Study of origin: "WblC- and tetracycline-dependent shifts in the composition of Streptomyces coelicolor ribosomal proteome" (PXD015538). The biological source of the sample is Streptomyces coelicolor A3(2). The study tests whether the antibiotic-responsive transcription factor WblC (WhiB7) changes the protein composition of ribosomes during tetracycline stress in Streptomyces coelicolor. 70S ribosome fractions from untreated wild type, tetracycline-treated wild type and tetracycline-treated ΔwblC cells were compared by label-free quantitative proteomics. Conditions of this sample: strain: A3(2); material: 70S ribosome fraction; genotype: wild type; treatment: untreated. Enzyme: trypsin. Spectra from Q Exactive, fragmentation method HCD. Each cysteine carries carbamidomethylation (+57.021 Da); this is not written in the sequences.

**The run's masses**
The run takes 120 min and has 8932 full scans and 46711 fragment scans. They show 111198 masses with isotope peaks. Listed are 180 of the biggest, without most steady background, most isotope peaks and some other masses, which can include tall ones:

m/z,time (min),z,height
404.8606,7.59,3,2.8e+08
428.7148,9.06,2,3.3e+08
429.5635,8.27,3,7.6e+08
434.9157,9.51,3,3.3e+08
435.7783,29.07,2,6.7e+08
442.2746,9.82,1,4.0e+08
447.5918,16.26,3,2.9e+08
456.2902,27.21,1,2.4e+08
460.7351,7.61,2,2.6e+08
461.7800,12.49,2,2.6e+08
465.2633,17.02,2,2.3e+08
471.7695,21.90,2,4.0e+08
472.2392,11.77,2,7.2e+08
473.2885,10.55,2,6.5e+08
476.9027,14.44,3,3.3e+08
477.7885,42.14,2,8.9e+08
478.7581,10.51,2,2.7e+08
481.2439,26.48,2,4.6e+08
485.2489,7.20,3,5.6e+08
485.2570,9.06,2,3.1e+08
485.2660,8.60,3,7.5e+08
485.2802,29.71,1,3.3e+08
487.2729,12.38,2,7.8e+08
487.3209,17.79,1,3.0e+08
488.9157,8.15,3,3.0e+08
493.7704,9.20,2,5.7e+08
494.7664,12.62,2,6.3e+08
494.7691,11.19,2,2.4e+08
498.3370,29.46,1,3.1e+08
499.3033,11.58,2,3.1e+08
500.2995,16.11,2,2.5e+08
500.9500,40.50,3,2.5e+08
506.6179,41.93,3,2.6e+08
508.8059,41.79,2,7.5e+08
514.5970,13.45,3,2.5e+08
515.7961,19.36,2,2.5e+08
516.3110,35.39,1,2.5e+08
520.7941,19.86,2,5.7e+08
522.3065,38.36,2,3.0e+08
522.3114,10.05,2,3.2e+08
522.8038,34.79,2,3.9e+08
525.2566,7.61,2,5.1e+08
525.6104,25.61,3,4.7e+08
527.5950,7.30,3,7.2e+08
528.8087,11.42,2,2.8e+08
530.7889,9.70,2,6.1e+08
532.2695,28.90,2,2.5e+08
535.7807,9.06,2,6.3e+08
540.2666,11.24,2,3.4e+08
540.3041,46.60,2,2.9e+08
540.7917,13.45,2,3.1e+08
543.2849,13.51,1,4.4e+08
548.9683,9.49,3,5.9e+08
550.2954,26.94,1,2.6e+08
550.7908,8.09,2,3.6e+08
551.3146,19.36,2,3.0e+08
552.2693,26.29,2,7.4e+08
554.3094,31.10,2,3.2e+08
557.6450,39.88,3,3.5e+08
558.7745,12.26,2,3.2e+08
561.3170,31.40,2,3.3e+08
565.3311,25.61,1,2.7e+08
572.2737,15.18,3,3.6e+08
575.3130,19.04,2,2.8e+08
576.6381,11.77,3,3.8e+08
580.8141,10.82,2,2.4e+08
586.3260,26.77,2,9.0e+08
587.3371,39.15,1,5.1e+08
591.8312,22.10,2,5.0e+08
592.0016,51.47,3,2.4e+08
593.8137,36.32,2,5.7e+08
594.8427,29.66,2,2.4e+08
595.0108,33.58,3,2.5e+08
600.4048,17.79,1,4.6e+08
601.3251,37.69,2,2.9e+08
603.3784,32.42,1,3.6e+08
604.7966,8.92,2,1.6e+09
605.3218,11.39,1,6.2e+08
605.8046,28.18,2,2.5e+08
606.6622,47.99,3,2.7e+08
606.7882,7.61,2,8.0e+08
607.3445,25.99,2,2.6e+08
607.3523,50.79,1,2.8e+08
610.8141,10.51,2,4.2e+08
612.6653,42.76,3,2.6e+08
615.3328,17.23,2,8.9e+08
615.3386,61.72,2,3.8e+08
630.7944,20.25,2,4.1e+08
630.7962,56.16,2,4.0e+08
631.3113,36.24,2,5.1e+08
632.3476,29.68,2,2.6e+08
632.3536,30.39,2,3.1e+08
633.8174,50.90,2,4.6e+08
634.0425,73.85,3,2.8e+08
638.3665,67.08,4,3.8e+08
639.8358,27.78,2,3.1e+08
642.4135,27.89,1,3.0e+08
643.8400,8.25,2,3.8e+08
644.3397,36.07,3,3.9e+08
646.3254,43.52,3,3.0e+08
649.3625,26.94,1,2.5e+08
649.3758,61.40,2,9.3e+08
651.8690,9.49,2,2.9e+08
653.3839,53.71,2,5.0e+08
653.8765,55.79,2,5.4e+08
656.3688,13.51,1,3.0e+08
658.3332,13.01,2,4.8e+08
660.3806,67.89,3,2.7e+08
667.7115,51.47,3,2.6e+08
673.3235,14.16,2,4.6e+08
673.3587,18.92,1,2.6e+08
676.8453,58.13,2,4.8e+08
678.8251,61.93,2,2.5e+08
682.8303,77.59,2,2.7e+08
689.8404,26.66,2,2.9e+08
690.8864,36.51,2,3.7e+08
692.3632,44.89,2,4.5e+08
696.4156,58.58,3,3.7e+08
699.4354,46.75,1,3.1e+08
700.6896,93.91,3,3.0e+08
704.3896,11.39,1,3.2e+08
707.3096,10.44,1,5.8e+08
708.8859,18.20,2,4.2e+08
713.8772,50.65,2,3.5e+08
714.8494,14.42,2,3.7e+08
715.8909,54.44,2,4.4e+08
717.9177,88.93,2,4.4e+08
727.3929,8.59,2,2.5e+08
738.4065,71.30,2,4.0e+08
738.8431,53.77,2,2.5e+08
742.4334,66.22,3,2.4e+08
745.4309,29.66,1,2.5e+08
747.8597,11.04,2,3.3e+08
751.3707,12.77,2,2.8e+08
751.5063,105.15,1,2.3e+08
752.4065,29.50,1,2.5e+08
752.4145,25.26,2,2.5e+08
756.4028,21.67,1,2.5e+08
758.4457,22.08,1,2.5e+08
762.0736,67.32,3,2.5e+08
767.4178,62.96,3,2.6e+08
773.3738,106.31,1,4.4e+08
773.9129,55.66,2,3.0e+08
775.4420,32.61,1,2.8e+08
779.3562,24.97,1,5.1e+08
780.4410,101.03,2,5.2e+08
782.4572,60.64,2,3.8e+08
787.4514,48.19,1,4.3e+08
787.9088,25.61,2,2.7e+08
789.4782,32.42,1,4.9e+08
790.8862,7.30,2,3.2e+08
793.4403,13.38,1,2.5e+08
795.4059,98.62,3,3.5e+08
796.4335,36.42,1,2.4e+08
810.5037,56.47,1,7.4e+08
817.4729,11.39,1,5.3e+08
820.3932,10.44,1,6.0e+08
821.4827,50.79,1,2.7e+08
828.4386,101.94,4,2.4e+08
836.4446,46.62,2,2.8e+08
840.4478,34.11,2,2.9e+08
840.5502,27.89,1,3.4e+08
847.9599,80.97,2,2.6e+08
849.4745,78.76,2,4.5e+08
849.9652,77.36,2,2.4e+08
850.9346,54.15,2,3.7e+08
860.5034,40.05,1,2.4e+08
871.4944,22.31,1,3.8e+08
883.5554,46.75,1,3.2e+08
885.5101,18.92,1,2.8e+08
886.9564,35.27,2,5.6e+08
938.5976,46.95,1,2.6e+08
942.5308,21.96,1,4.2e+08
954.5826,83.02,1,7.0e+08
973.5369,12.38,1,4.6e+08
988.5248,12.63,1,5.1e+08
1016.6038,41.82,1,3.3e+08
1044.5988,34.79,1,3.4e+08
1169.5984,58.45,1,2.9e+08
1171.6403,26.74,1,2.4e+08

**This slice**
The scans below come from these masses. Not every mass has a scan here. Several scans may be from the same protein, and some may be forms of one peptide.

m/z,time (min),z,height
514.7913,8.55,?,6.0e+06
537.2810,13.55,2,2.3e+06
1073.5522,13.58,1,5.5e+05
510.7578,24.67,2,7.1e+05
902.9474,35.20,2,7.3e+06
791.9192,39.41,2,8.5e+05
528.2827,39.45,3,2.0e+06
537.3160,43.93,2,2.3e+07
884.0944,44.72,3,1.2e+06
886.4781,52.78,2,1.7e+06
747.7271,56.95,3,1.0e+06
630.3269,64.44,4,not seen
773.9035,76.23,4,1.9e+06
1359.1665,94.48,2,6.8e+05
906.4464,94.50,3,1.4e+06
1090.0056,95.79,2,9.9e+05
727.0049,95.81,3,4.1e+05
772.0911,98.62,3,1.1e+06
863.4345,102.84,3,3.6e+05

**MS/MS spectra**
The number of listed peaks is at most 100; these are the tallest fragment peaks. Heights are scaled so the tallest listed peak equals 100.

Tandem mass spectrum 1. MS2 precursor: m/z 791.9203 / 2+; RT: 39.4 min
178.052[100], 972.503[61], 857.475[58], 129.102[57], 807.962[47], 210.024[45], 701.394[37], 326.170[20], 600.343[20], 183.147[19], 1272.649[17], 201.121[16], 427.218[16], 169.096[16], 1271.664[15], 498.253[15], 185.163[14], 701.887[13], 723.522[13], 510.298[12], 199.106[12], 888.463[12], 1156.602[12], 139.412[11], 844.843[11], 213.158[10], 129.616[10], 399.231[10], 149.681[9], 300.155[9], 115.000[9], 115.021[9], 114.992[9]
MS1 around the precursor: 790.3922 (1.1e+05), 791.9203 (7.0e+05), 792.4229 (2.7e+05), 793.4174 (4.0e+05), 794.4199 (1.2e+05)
Matched peaks:
600.343,y5
701.394,y6
857.475,y8
972.503,y9
1271.664,y12
199.106,b2
427.218,b4
498.253,b5
300.155,internal IDA
326.170,internal PID
Hits:
- TPIDAIDGVTPEKAR (high, 99%)
From: Succinate--CoA ligase [ADP-forming] subunit beta 1 (sucC1, Q9KY56)

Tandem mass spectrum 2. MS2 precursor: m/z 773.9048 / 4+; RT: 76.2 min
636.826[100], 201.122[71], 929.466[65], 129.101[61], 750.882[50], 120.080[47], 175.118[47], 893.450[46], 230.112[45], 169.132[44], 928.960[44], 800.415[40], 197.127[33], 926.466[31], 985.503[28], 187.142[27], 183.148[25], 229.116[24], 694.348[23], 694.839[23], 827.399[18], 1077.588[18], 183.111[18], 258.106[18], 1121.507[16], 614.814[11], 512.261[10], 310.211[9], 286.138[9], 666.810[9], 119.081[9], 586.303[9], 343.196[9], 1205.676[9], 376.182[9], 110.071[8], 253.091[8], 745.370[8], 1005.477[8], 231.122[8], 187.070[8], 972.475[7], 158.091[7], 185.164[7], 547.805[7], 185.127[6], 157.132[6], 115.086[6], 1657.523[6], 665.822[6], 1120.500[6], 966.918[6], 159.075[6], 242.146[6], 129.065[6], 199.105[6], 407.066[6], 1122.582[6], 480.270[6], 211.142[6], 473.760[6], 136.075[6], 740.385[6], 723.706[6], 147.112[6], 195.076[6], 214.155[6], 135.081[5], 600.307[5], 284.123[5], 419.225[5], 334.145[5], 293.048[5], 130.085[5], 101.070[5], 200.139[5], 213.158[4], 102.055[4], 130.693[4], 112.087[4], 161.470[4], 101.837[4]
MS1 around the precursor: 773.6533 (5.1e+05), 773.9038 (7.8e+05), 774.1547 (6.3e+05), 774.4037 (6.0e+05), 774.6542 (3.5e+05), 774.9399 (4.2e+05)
Matched peaks:
175.118,y1
586.303,y10++
636.826,y11++
694.348,y12++
750.882,y13++
800.415,y14++
893.450,y16++
928.960,y17++
985.503,y18++
229.116,b2
376.182,b3
827.399,b7
926.466,b8
512.261,b9++
1122.582,b10
158.091,y1-NH3
201.122,a2
101.070,internal AG-CO
129.065,internal AG
157.132,internal LA-CO
159.075,internal GE-CO
169.132,internal VP-CO
185.127,internal LA
185.164,internal VL-CO
187.070,internal GE
197.127,internal VP
199.105,internal TP
200.139,internal AK
213.158,internal VL
242.146,internal LAG
253.091,internal HD
258.106,internal AGE
286.138,internal GEV
310.211,internal PVL
102.055,immonium E
110.071,immonium H
112.087,immonium R-NH3
120.080,immonium F
929.466,y17++ iso1
Hits:
- DLFAKHDVPVLAGEVIDTPEAAREITER at M+1 (high, 99%)
From: Succinate--CoA ligase [ADP-forming] subunit beta 1 (sucC1, Q9KY56)

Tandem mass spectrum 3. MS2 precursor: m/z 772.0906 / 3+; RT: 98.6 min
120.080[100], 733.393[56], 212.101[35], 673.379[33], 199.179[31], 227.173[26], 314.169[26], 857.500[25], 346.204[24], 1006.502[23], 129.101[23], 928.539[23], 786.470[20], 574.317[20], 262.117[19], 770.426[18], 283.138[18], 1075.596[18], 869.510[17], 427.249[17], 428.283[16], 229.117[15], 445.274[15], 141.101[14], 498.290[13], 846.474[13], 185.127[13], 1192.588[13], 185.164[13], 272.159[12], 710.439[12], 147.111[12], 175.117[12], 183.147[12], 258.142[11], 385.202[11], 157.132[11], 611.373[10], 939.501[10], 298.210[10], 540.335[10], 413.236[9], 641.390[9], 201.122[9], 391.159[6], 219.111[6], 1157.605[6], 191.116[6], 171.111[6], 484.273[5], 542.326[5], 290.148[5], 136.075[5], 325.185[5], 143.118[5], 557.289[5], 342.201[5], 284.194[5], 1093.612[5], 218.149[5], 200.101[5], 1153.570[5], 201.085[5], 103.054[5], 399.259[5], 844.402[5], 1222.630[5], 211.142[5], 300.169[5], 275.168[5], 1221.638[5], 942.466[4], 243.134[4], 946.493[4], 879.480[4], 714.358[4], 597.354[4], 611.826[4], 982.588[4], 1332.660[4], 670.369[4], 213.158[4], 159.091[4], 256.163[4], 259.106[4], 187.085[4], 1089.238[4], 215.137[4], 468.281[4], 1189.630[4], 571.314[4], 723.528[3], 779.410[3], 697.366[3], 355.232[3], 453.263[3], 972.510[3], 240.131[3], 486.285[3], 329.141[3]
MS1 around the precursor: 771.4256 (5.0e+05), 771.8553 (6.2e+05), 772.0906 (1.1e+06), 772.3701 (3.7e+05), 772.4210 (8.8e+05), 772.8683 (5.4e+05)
Matched peaks:
147.111,y1
218.149,y2
428.283,y4
542.326,y5
641.390,y6
770.426,y7
869.510,y8
982.588,y9
300.169,b2
1332.660,b11
129.101,y1-H2O
201.122,y2-NH3
697.366,y13-NH3++
298.210,internal ALL
325.185,internal NPL
342.201,internal LVE
413.236,internal DALL
120.080,immonium F
159.091,immonium W
Hits:
- LWDTFIKEDALLVEVNPLAK (fairly high, 90%)
From: Succinate--CoA ligase [ADP-forming] subunit beta 1 (sucC1, Q9KY56)

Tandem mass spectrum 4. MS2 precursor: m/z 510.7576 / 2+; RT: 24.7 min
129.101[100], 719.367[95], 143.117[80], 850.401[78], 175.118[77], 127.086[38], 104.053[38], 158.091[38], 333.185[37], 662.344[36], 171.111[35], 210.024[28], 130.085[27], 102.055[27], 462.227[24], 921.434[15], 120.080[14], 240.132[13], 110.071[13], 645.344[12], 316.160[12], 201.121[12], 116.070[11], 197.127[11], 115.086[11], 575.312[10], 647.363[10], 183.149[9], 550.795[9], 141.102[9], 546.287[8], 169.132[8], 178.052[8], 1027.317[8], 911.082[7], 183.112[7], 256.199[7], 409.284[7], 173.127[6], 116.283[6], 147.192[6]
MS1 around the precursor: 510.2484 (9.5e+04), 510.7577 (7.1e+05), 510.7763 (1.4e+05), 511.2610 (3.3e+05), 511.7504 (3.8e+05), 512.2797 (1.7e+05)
Matched peaks:
175.118,y1
333.185,y3
462.227,y4
575.312,y5
662.344,y6
719.367,y7
850.401,y8
921.434,y9
171.111,b2
158.091,y1-NH3
316.160,y3-NH3
143.117,a2
173.127,internal SL-CO
183.112,internal SL-H2O
201.121,internal SL
102.055,immonium E
104.053,immonium M
Hits:
- VAMGSLESAR (high, 99%)
From: Cell wall synthesis protein Wag31 (SCO2077, Q9S2X4)

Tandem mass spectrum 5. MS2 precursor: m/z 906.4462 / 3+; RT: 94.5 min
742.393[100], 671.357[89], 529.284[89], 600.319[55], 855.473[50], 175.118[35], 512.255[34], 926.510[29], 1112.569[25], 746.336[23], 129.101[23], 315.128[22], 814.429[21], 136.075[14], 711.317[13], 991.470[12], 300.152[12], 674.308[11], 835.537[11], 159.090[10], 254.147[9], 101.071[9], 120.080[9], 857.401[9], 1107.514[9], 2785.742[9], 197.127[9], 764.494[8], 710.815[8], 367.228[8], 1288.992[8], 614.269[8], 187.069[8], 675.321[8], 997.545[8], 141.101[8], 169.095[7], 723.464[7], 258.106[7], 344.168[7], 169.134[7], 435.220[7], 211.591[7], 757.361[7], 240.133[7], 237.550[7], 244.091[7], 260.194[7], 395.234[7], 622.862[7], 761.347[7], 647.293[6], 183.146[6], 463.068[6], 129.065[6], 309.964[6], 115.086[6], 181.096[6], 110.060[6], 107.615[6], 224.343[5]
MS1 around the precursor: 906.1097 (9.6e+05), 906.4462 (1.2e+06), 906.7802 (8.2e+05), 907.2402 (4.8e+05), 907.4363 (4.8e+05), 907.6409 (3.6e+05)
Matched peaks:
175.118,y1
529.284,y4
600.319,y5
671.357,y6
742.393,y7
855.473,y8
926.510,y9
997.545,y10
1112.569,y11
435.220,b4
991.470,b10
344.168,y2-NH3
512.255,y4-NH3
254.147,b3-H2O
674.308,b7-NH3
141.101,internal AP-CO
169.095,internal AP
187.069,internal AD
240.133,internal AAP
244.091,internal QD
258.106,internal ADA
300.152,internal DAI
315.128,internal QAD
101.071,immonium Q
136.075,immonium Y
159.090,immonium W
Hits:
- LGTYANATQADAQDAIDAALAAAPAWR at M+1 (fairly high, 90%)
From: L-glutamate gamma-semialdehyde dehydrogenase (SCO5520, Q8CJR1)

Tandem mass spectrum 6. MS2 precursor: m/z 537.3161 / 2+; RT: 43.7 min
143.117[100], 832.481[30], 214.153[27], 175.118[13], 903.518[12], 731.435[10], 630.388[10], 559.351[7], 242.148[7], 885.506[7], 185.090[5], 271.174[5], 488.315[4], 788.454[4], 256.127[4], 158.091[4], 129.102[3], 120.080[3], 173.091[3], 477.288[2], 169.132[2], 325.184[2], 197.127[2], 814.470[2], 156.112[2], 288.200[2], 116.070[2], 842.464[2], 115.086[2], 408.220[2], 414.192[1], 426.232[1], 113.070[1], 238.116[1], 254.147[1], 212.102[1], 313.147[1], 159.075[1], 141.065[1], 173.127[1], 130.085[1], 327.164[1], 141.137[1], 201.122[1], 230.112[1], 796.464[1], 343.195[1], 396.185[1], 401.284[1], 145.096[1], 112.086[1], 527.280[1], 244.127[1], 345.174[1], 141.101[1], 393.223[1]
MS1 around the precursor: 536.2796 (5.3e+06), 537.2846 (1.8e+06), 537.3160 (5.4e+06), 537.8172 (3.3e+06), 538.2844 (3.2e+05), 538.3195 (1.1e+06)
Matched peaks: -
Hits: unknown

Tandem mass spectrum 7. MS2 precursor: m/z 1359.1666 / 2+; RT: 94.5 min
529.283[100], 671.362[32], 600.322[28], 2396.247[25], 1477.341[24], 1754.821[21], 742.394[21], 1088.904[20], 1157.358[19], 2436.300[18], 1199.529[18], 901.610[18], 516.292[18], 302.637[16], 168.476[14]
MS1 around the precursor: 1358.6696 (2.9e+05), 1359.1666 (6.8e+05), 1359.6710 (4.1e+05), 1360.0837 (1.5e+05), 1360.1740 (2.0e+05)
Matched peaks:
529.283,y4
600.322,y5
671.362,y6
742.394,y7
Hits:
- LGTYANATQADAQDAIDAALAAAPAWR at M+1 (low, 60%)
From: L-glutamate gamma-semialdehyde dehydrogenase (SCO5520, Q8CJR1), if the peptide is right

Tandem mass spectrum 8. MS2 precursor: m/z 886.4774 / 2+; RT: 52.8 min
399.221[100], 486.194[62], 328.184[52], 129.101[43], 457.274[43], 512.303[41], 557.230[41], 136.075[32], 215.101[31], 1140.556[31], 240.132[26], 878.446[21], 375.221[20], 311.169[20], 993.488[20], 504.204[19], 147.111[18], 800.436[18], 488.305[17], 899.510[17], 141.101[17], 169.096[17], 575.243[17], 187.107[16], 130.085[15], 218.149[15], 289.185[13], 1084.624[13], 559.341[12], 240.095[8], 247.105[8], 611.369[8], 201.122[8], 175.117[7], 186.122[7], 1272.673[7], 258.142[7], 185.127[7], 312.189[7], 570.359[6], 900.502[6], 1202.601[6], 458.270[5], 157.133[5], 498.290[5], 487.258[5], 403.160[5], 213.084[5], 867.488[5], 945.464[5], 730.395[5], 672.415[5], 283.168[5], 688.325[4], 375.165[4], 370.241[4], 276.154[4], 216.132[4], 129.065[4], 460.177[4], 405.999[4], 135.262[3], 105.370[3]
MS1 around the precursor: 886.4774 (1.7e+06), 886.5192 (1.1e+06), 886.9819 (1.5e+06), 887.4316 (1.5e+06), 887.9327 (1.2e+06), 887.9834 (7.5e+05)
Matched peaks: -
Hits: no reliable match

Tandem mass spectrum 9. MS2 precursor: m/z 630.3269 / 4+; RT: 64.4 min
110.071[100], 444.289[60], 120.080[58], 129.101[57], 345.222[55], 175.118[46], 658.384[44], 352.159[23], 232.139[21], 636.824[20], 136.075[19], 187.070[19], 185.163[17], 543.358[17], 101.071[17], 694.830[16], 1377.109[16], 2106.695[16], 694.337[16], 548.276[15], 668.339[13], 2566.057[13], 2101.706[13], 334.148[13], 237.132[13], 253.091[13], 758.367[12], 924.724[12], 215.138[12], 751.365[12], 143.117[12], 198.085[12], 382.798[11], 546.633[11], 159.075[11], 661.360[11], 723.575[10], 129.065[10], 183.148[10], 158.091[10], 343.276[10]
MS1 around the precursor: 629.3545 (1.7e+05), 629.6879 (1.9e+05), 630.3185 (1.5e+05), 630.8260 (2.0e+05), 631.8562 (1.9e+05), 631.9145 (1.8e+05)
Matched peaks:
175.118,y1
636.824,y11++
694.337,y12++
253.091,b2
352.159,b3
548.276,b5
661.360,b6
158.091,y1-NH3
334.148,b3-H2O
110.071,immonium H
Hits:
- HDVPVLAGEVIDTPEAAREITER at M+1 (fairly high, 90%)
From: Succinate--CoA ligase [ADP-forming] subunit beta 1 (sucC1, Q9KY56)

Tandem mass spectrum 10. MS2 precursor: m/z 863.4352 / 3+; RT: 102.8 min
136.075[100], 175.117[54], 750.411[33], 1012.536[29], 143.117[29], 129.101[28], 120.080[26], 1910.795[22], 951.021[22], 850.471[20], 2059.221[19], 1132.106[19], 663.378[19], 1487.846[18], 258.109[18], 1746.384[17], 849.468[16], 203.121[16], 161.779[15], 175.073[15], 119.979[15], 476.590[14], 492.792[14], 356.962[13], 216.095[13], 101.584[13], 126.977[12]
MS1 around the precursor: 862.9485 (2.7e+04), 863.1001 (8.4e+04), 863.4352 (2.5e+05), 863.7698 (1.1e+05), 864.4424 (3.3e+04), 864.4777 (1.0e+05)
Matched peaks:
175.117,y1
663.378,y5
750.411,y6
849.468,y7
1012.536,y8
203.121,a2
120.080,immonium F
136.075,immonium Y
850.471,y7 iso1
Hits:
- VMIAETAPEIVEEYYVSFLLDR at M+1 (low, 60%)
From: Succinate--CoA ligase [ADP-forming] subunit beta 1 (sucC1, Q9KY56), if the peptide is right

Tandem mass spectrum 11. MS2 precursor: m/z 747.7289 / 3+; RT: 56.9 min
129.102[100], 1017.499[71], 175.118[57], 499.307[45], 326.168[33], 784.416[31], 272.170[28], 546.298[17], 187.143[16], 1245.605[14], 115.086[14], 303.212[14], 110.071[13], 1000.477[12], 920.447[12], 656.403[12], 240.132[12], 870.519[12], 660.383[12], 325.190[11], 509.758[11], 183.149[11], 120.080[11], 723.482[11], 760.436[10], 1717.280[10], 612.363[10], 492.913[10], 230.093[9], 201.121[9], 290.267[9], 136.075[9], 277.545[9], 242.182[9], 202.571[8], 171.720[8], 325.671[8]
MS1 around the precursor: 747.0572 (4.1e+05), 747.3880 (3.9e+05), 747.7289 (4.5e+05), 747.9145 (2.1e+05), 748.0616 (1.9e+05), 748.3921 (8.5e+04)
Matched peaks:
175.118,y1
303.212,y2
546.298,y5
760.436,y7
920.447,y8
1017.499,y9
1245.605,y11
242.182,b2
784.416,b7
1000.477,y9-NH3
326.168,internal PID
Hits:
- LKELADNPIDLPCTIGGEKR at M+2 (fairly high, 90%)
From: L-glutamate gamma-semialdehyde dehydrogenase (SCO5520, Q8CJR1)

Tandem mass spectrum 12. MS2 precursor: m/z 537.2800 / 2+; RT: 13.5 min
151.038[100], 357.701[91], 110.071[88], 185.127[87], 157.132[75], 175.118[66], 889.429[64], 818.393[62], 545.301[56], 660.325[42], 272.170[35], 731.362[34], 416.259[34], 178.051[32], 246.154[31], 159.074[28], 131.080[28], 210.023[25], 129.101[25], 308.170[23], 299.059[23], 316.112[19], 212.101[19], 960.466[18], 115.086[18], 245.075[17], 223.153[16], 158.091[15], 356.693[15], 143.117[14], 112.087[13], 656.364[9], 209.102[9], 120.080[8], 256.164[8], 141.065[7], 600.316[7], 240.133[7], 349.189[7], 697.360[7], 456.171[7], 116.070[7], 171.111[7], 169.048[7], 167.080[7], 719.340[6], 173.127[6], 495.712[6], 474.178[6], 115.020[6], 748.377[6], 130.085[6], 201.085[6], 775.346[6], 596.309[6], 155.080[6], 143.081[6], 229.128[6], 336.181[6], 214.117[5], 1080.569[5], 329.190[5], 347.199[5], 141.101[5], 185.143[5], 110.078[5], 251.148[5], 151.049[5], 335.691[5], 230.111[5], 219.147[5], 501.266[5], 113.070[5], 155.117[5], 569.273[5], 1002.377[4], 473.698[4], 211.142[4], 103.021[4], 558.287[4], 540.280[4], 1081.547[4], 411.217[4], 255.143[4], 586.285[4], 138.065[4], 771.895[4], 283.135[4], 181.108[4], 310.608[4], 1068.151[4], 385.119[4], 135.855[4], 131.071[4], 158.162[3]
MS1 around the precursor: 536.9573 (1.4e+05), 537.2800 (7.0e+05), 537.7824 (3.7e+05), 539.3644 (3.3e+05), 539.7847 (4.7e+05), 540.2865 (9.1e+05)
Matched peaks:
175.118,y1
246.154,y2
416.259,y4
545.301,y5
660.325,y6
731.362,y7
818.393,y8
889.429,y9
960.466,y10
185.127,b2
256.164,b3
158.091,y1-NH3
229.128,y2-NH3
157.132,a2
212.101,internal AAS-H2O
230.111,internal AAS
316.112,internal ADE
112.087,immonium R-NH3
Hits:
- LAASADEAVAR (high, 99%)
From: Succinate--CoA ligase [ADP-forming] subunit beta 1 (sucC1, Q9KY56)

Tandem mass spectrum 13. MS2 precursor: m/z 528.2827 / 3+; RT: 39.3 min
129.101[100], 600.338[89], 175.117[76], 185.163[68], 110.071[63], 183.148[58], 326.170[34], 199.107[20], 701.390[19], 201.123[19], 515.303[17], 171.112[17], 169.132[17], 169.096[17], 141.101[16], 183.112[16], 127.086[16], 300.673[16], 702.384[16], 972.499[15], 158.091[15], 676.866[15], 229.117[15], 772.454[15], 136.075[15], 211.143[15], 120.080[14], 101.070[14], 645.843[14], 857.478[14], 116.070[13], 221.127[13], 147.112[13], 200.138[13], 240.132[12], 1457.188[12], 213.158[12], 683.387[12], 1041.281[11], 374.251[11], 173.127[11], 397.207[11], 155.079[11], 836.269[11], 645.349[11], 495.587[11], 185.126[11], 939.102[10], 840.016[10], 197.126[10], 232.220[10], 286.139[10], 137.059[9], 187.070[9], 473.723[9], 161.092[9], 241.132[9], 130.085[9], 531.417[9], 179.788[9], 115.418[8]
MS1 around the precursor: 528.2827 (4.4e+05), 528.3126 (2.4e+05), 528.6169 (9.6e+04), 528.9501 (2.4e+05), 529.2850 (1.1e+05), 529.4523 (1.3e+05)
Same neutral mass as scan 1, in a different charge state and at about the same time. Shared peaks include that scan's b2, y5, y6, y8 and y9.
Matched peaks:
175.117,y1
374.251,y3
600.338,y5
300.673,y5++
701.390,y6
857.478,y8
972.499,y9
199.107,b2
158.091,y1-NH3
683.387,y6-H2O
171.112,a2
286.139,internal IDG
326.170,internal PID
397.207,internal PIDA
Hits:
- TPIDAIDGVTPEKAR (high, 99%)
From: Succinate--CoA ligase [ADP-forming] subunit beta 1 (sucC1, Q9KY56)

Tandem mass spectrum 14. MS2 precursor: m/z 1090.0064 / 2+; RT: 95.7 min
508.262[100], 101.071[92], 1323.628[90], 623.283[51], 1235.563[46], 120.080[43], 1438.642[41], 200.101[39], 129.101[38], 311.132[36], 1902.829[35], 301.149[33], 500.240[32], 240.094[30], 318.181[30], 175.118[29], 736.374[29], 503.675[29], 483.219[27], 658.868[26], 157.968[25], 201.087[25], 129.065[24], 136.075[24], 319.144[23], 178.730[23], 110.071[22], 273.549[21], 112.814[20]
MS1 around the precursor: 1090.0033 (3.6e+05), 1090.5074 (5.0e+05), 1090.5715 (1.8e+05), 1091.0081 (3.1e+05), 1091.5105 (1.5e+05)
Matched peaks:
175.118,y1
508.262,y3
623.283,y4
736.374,y5
1235.563,y9
301.149,b3
500.240,b5
483.219,b5-NH3
101.071,immonium Q
120.080,immonium F
Hits:
- TAQQAEIDSPCELIDFWR (fairly high, 90%)
From: L-glutamate gamma-semialdehyde dehydrogenase (SCO5520, Q8CJR1)

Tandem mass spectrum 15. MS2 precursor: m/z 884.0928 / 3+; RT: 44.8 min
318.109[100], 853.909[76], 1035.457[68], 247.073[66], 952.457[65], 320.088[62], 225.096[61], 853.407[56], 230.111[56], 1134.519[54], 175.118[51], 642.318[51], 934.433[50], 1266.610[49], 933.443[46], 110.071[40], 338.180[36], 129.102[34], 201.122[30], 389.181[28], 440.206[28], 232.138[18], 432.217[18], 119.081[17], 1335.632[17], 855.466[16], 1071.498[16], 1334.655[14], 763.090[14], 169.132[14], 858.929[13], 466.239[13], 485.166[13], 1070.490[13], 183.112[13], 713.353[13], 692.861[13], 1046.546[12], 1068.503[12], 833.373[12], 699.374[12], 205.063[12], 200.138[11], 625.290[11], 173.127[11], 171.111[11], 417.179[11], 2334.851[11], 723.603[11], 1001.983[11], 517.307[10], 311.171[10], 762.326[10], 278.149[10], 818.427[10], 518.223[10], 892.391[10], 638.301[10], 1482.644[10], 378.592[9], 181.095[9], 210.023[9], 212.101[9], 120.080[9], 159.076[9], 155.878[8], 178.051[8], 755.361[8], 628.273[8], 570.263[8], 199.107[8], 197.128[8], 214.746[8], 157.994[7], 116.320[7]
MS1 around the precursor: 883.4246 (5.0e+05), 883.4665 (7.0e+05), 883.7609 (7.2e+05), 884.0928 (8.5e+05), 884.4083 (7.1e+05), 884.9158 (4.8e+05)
Matched peaks:
175.118,y1
642.318,y6
713.353,y7
933.443,y9
1070.490,y10
1266.610,y12
755.361,y14++
853.407,y16++
952.457,y18++
1001.983,y19++
247.073,b2
318.109,b3
417.179,b4
518.223,b5
625.290,y6-NH3
628.273,b6-H2O
389.181,a4
311.171,internal PVN
440.206,internal PVNE
110.071,immonium H
853.909,y16++ iso1
1071.498,y10 iso1
Hits:
- MDAVTQVPTPVNEPVHGYAPGSPER at M+2 (high, 99%)
From: L-glutamate gamma-semialdehyde dehydrogenase (SCO5520, Q8CJR1)

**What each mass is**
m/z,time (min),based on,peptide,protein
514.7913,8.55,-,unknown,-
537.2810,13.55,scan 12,LAASADEAVAR,sucC1
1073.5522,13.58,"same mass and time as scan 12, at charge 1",LAASADEAVAR,sucC1
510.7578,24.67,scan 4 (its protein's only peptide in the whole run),VAMGSLESAR,Cell wall synthesis protein Wag31 (Q9S2X4) (rests on one peptide)
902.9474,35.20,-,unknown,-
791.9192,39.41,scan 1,TPIDAIDGVTPEKAR,sucC1
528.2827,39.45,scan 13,TPIDAIDGVTPEKAR,sucC1
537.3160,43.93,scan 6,unknown,-
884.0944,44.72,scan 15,MDAVTQVPTPVNEPVHGYAPGSPER at M+2,L-glutamate gamma-semialdehyde dehydrogenase (Q8CJR1)
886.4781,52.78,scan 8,unknown,-
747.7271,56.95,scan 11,LKELADNPIDLPCTIGGEKR at M+2,L-glutamate gamma-semialdehyde dehydrogenase (Q8CJR1)
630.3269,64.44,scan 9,HDVPVLAGEVIDTPEAAREITER at M+1,sucC1
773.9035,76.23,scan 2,DLFAKHDVPVLAGEVIDTPEAAREITER at M+1,sucC1
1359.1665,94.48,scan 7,LGTYANATQADAQDAIDAALAAAPAWR at M+1 (uncertain),"L-glutamate gamma-semialdehyde dehydrogenase (Q8CJR1), if the peptide is right"
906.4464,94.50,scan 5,LGTYANATQADAQDAIDAALAAAPAWR at M+1,L-glutamate gamma-semialdehyde dehydrogenase (Q8CJR1)
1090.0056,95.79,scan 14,TAQQAEIDSPCELIDFWR,L-glutamate gamma-semialdehyde dehydrogenase (Q8CJR1)
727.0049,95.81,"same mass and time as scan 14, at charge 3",TAQQAEIDSPCELIDFWR,L-glutamate gamma-semialdehyde dehydrogenase (Q8CJR1)
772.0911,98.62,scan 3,LWDTFIKEDALLVEVNPLAK,sucC1
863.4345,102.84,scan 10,VMIAETAPEIVEEYYVSFLLDR at M+1 (uncertain),"sucC1, if the peptide is right"

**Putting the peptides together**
- Scans 1, 2, 3, 9, 12 and 13: 5 peptides of Succinate--CoA ligase [ADP-forming] subunit beta 1 (sucC1, Q9KY56). These scans cover residues 10-37, 61-71, 140-154 and 177-196 of its 394 residues. Scan 10 may belong here too.
- Scans 5, 11, 14 and 15: 4 peptides of L-glutamate gamma-semialdehyde dehydrogenase (SCO5520, Q8CJR1). These scans cover residues 1-25, 32-51, 70-96 and 133-150 of its 546 residues. Scan 7 may belong here too.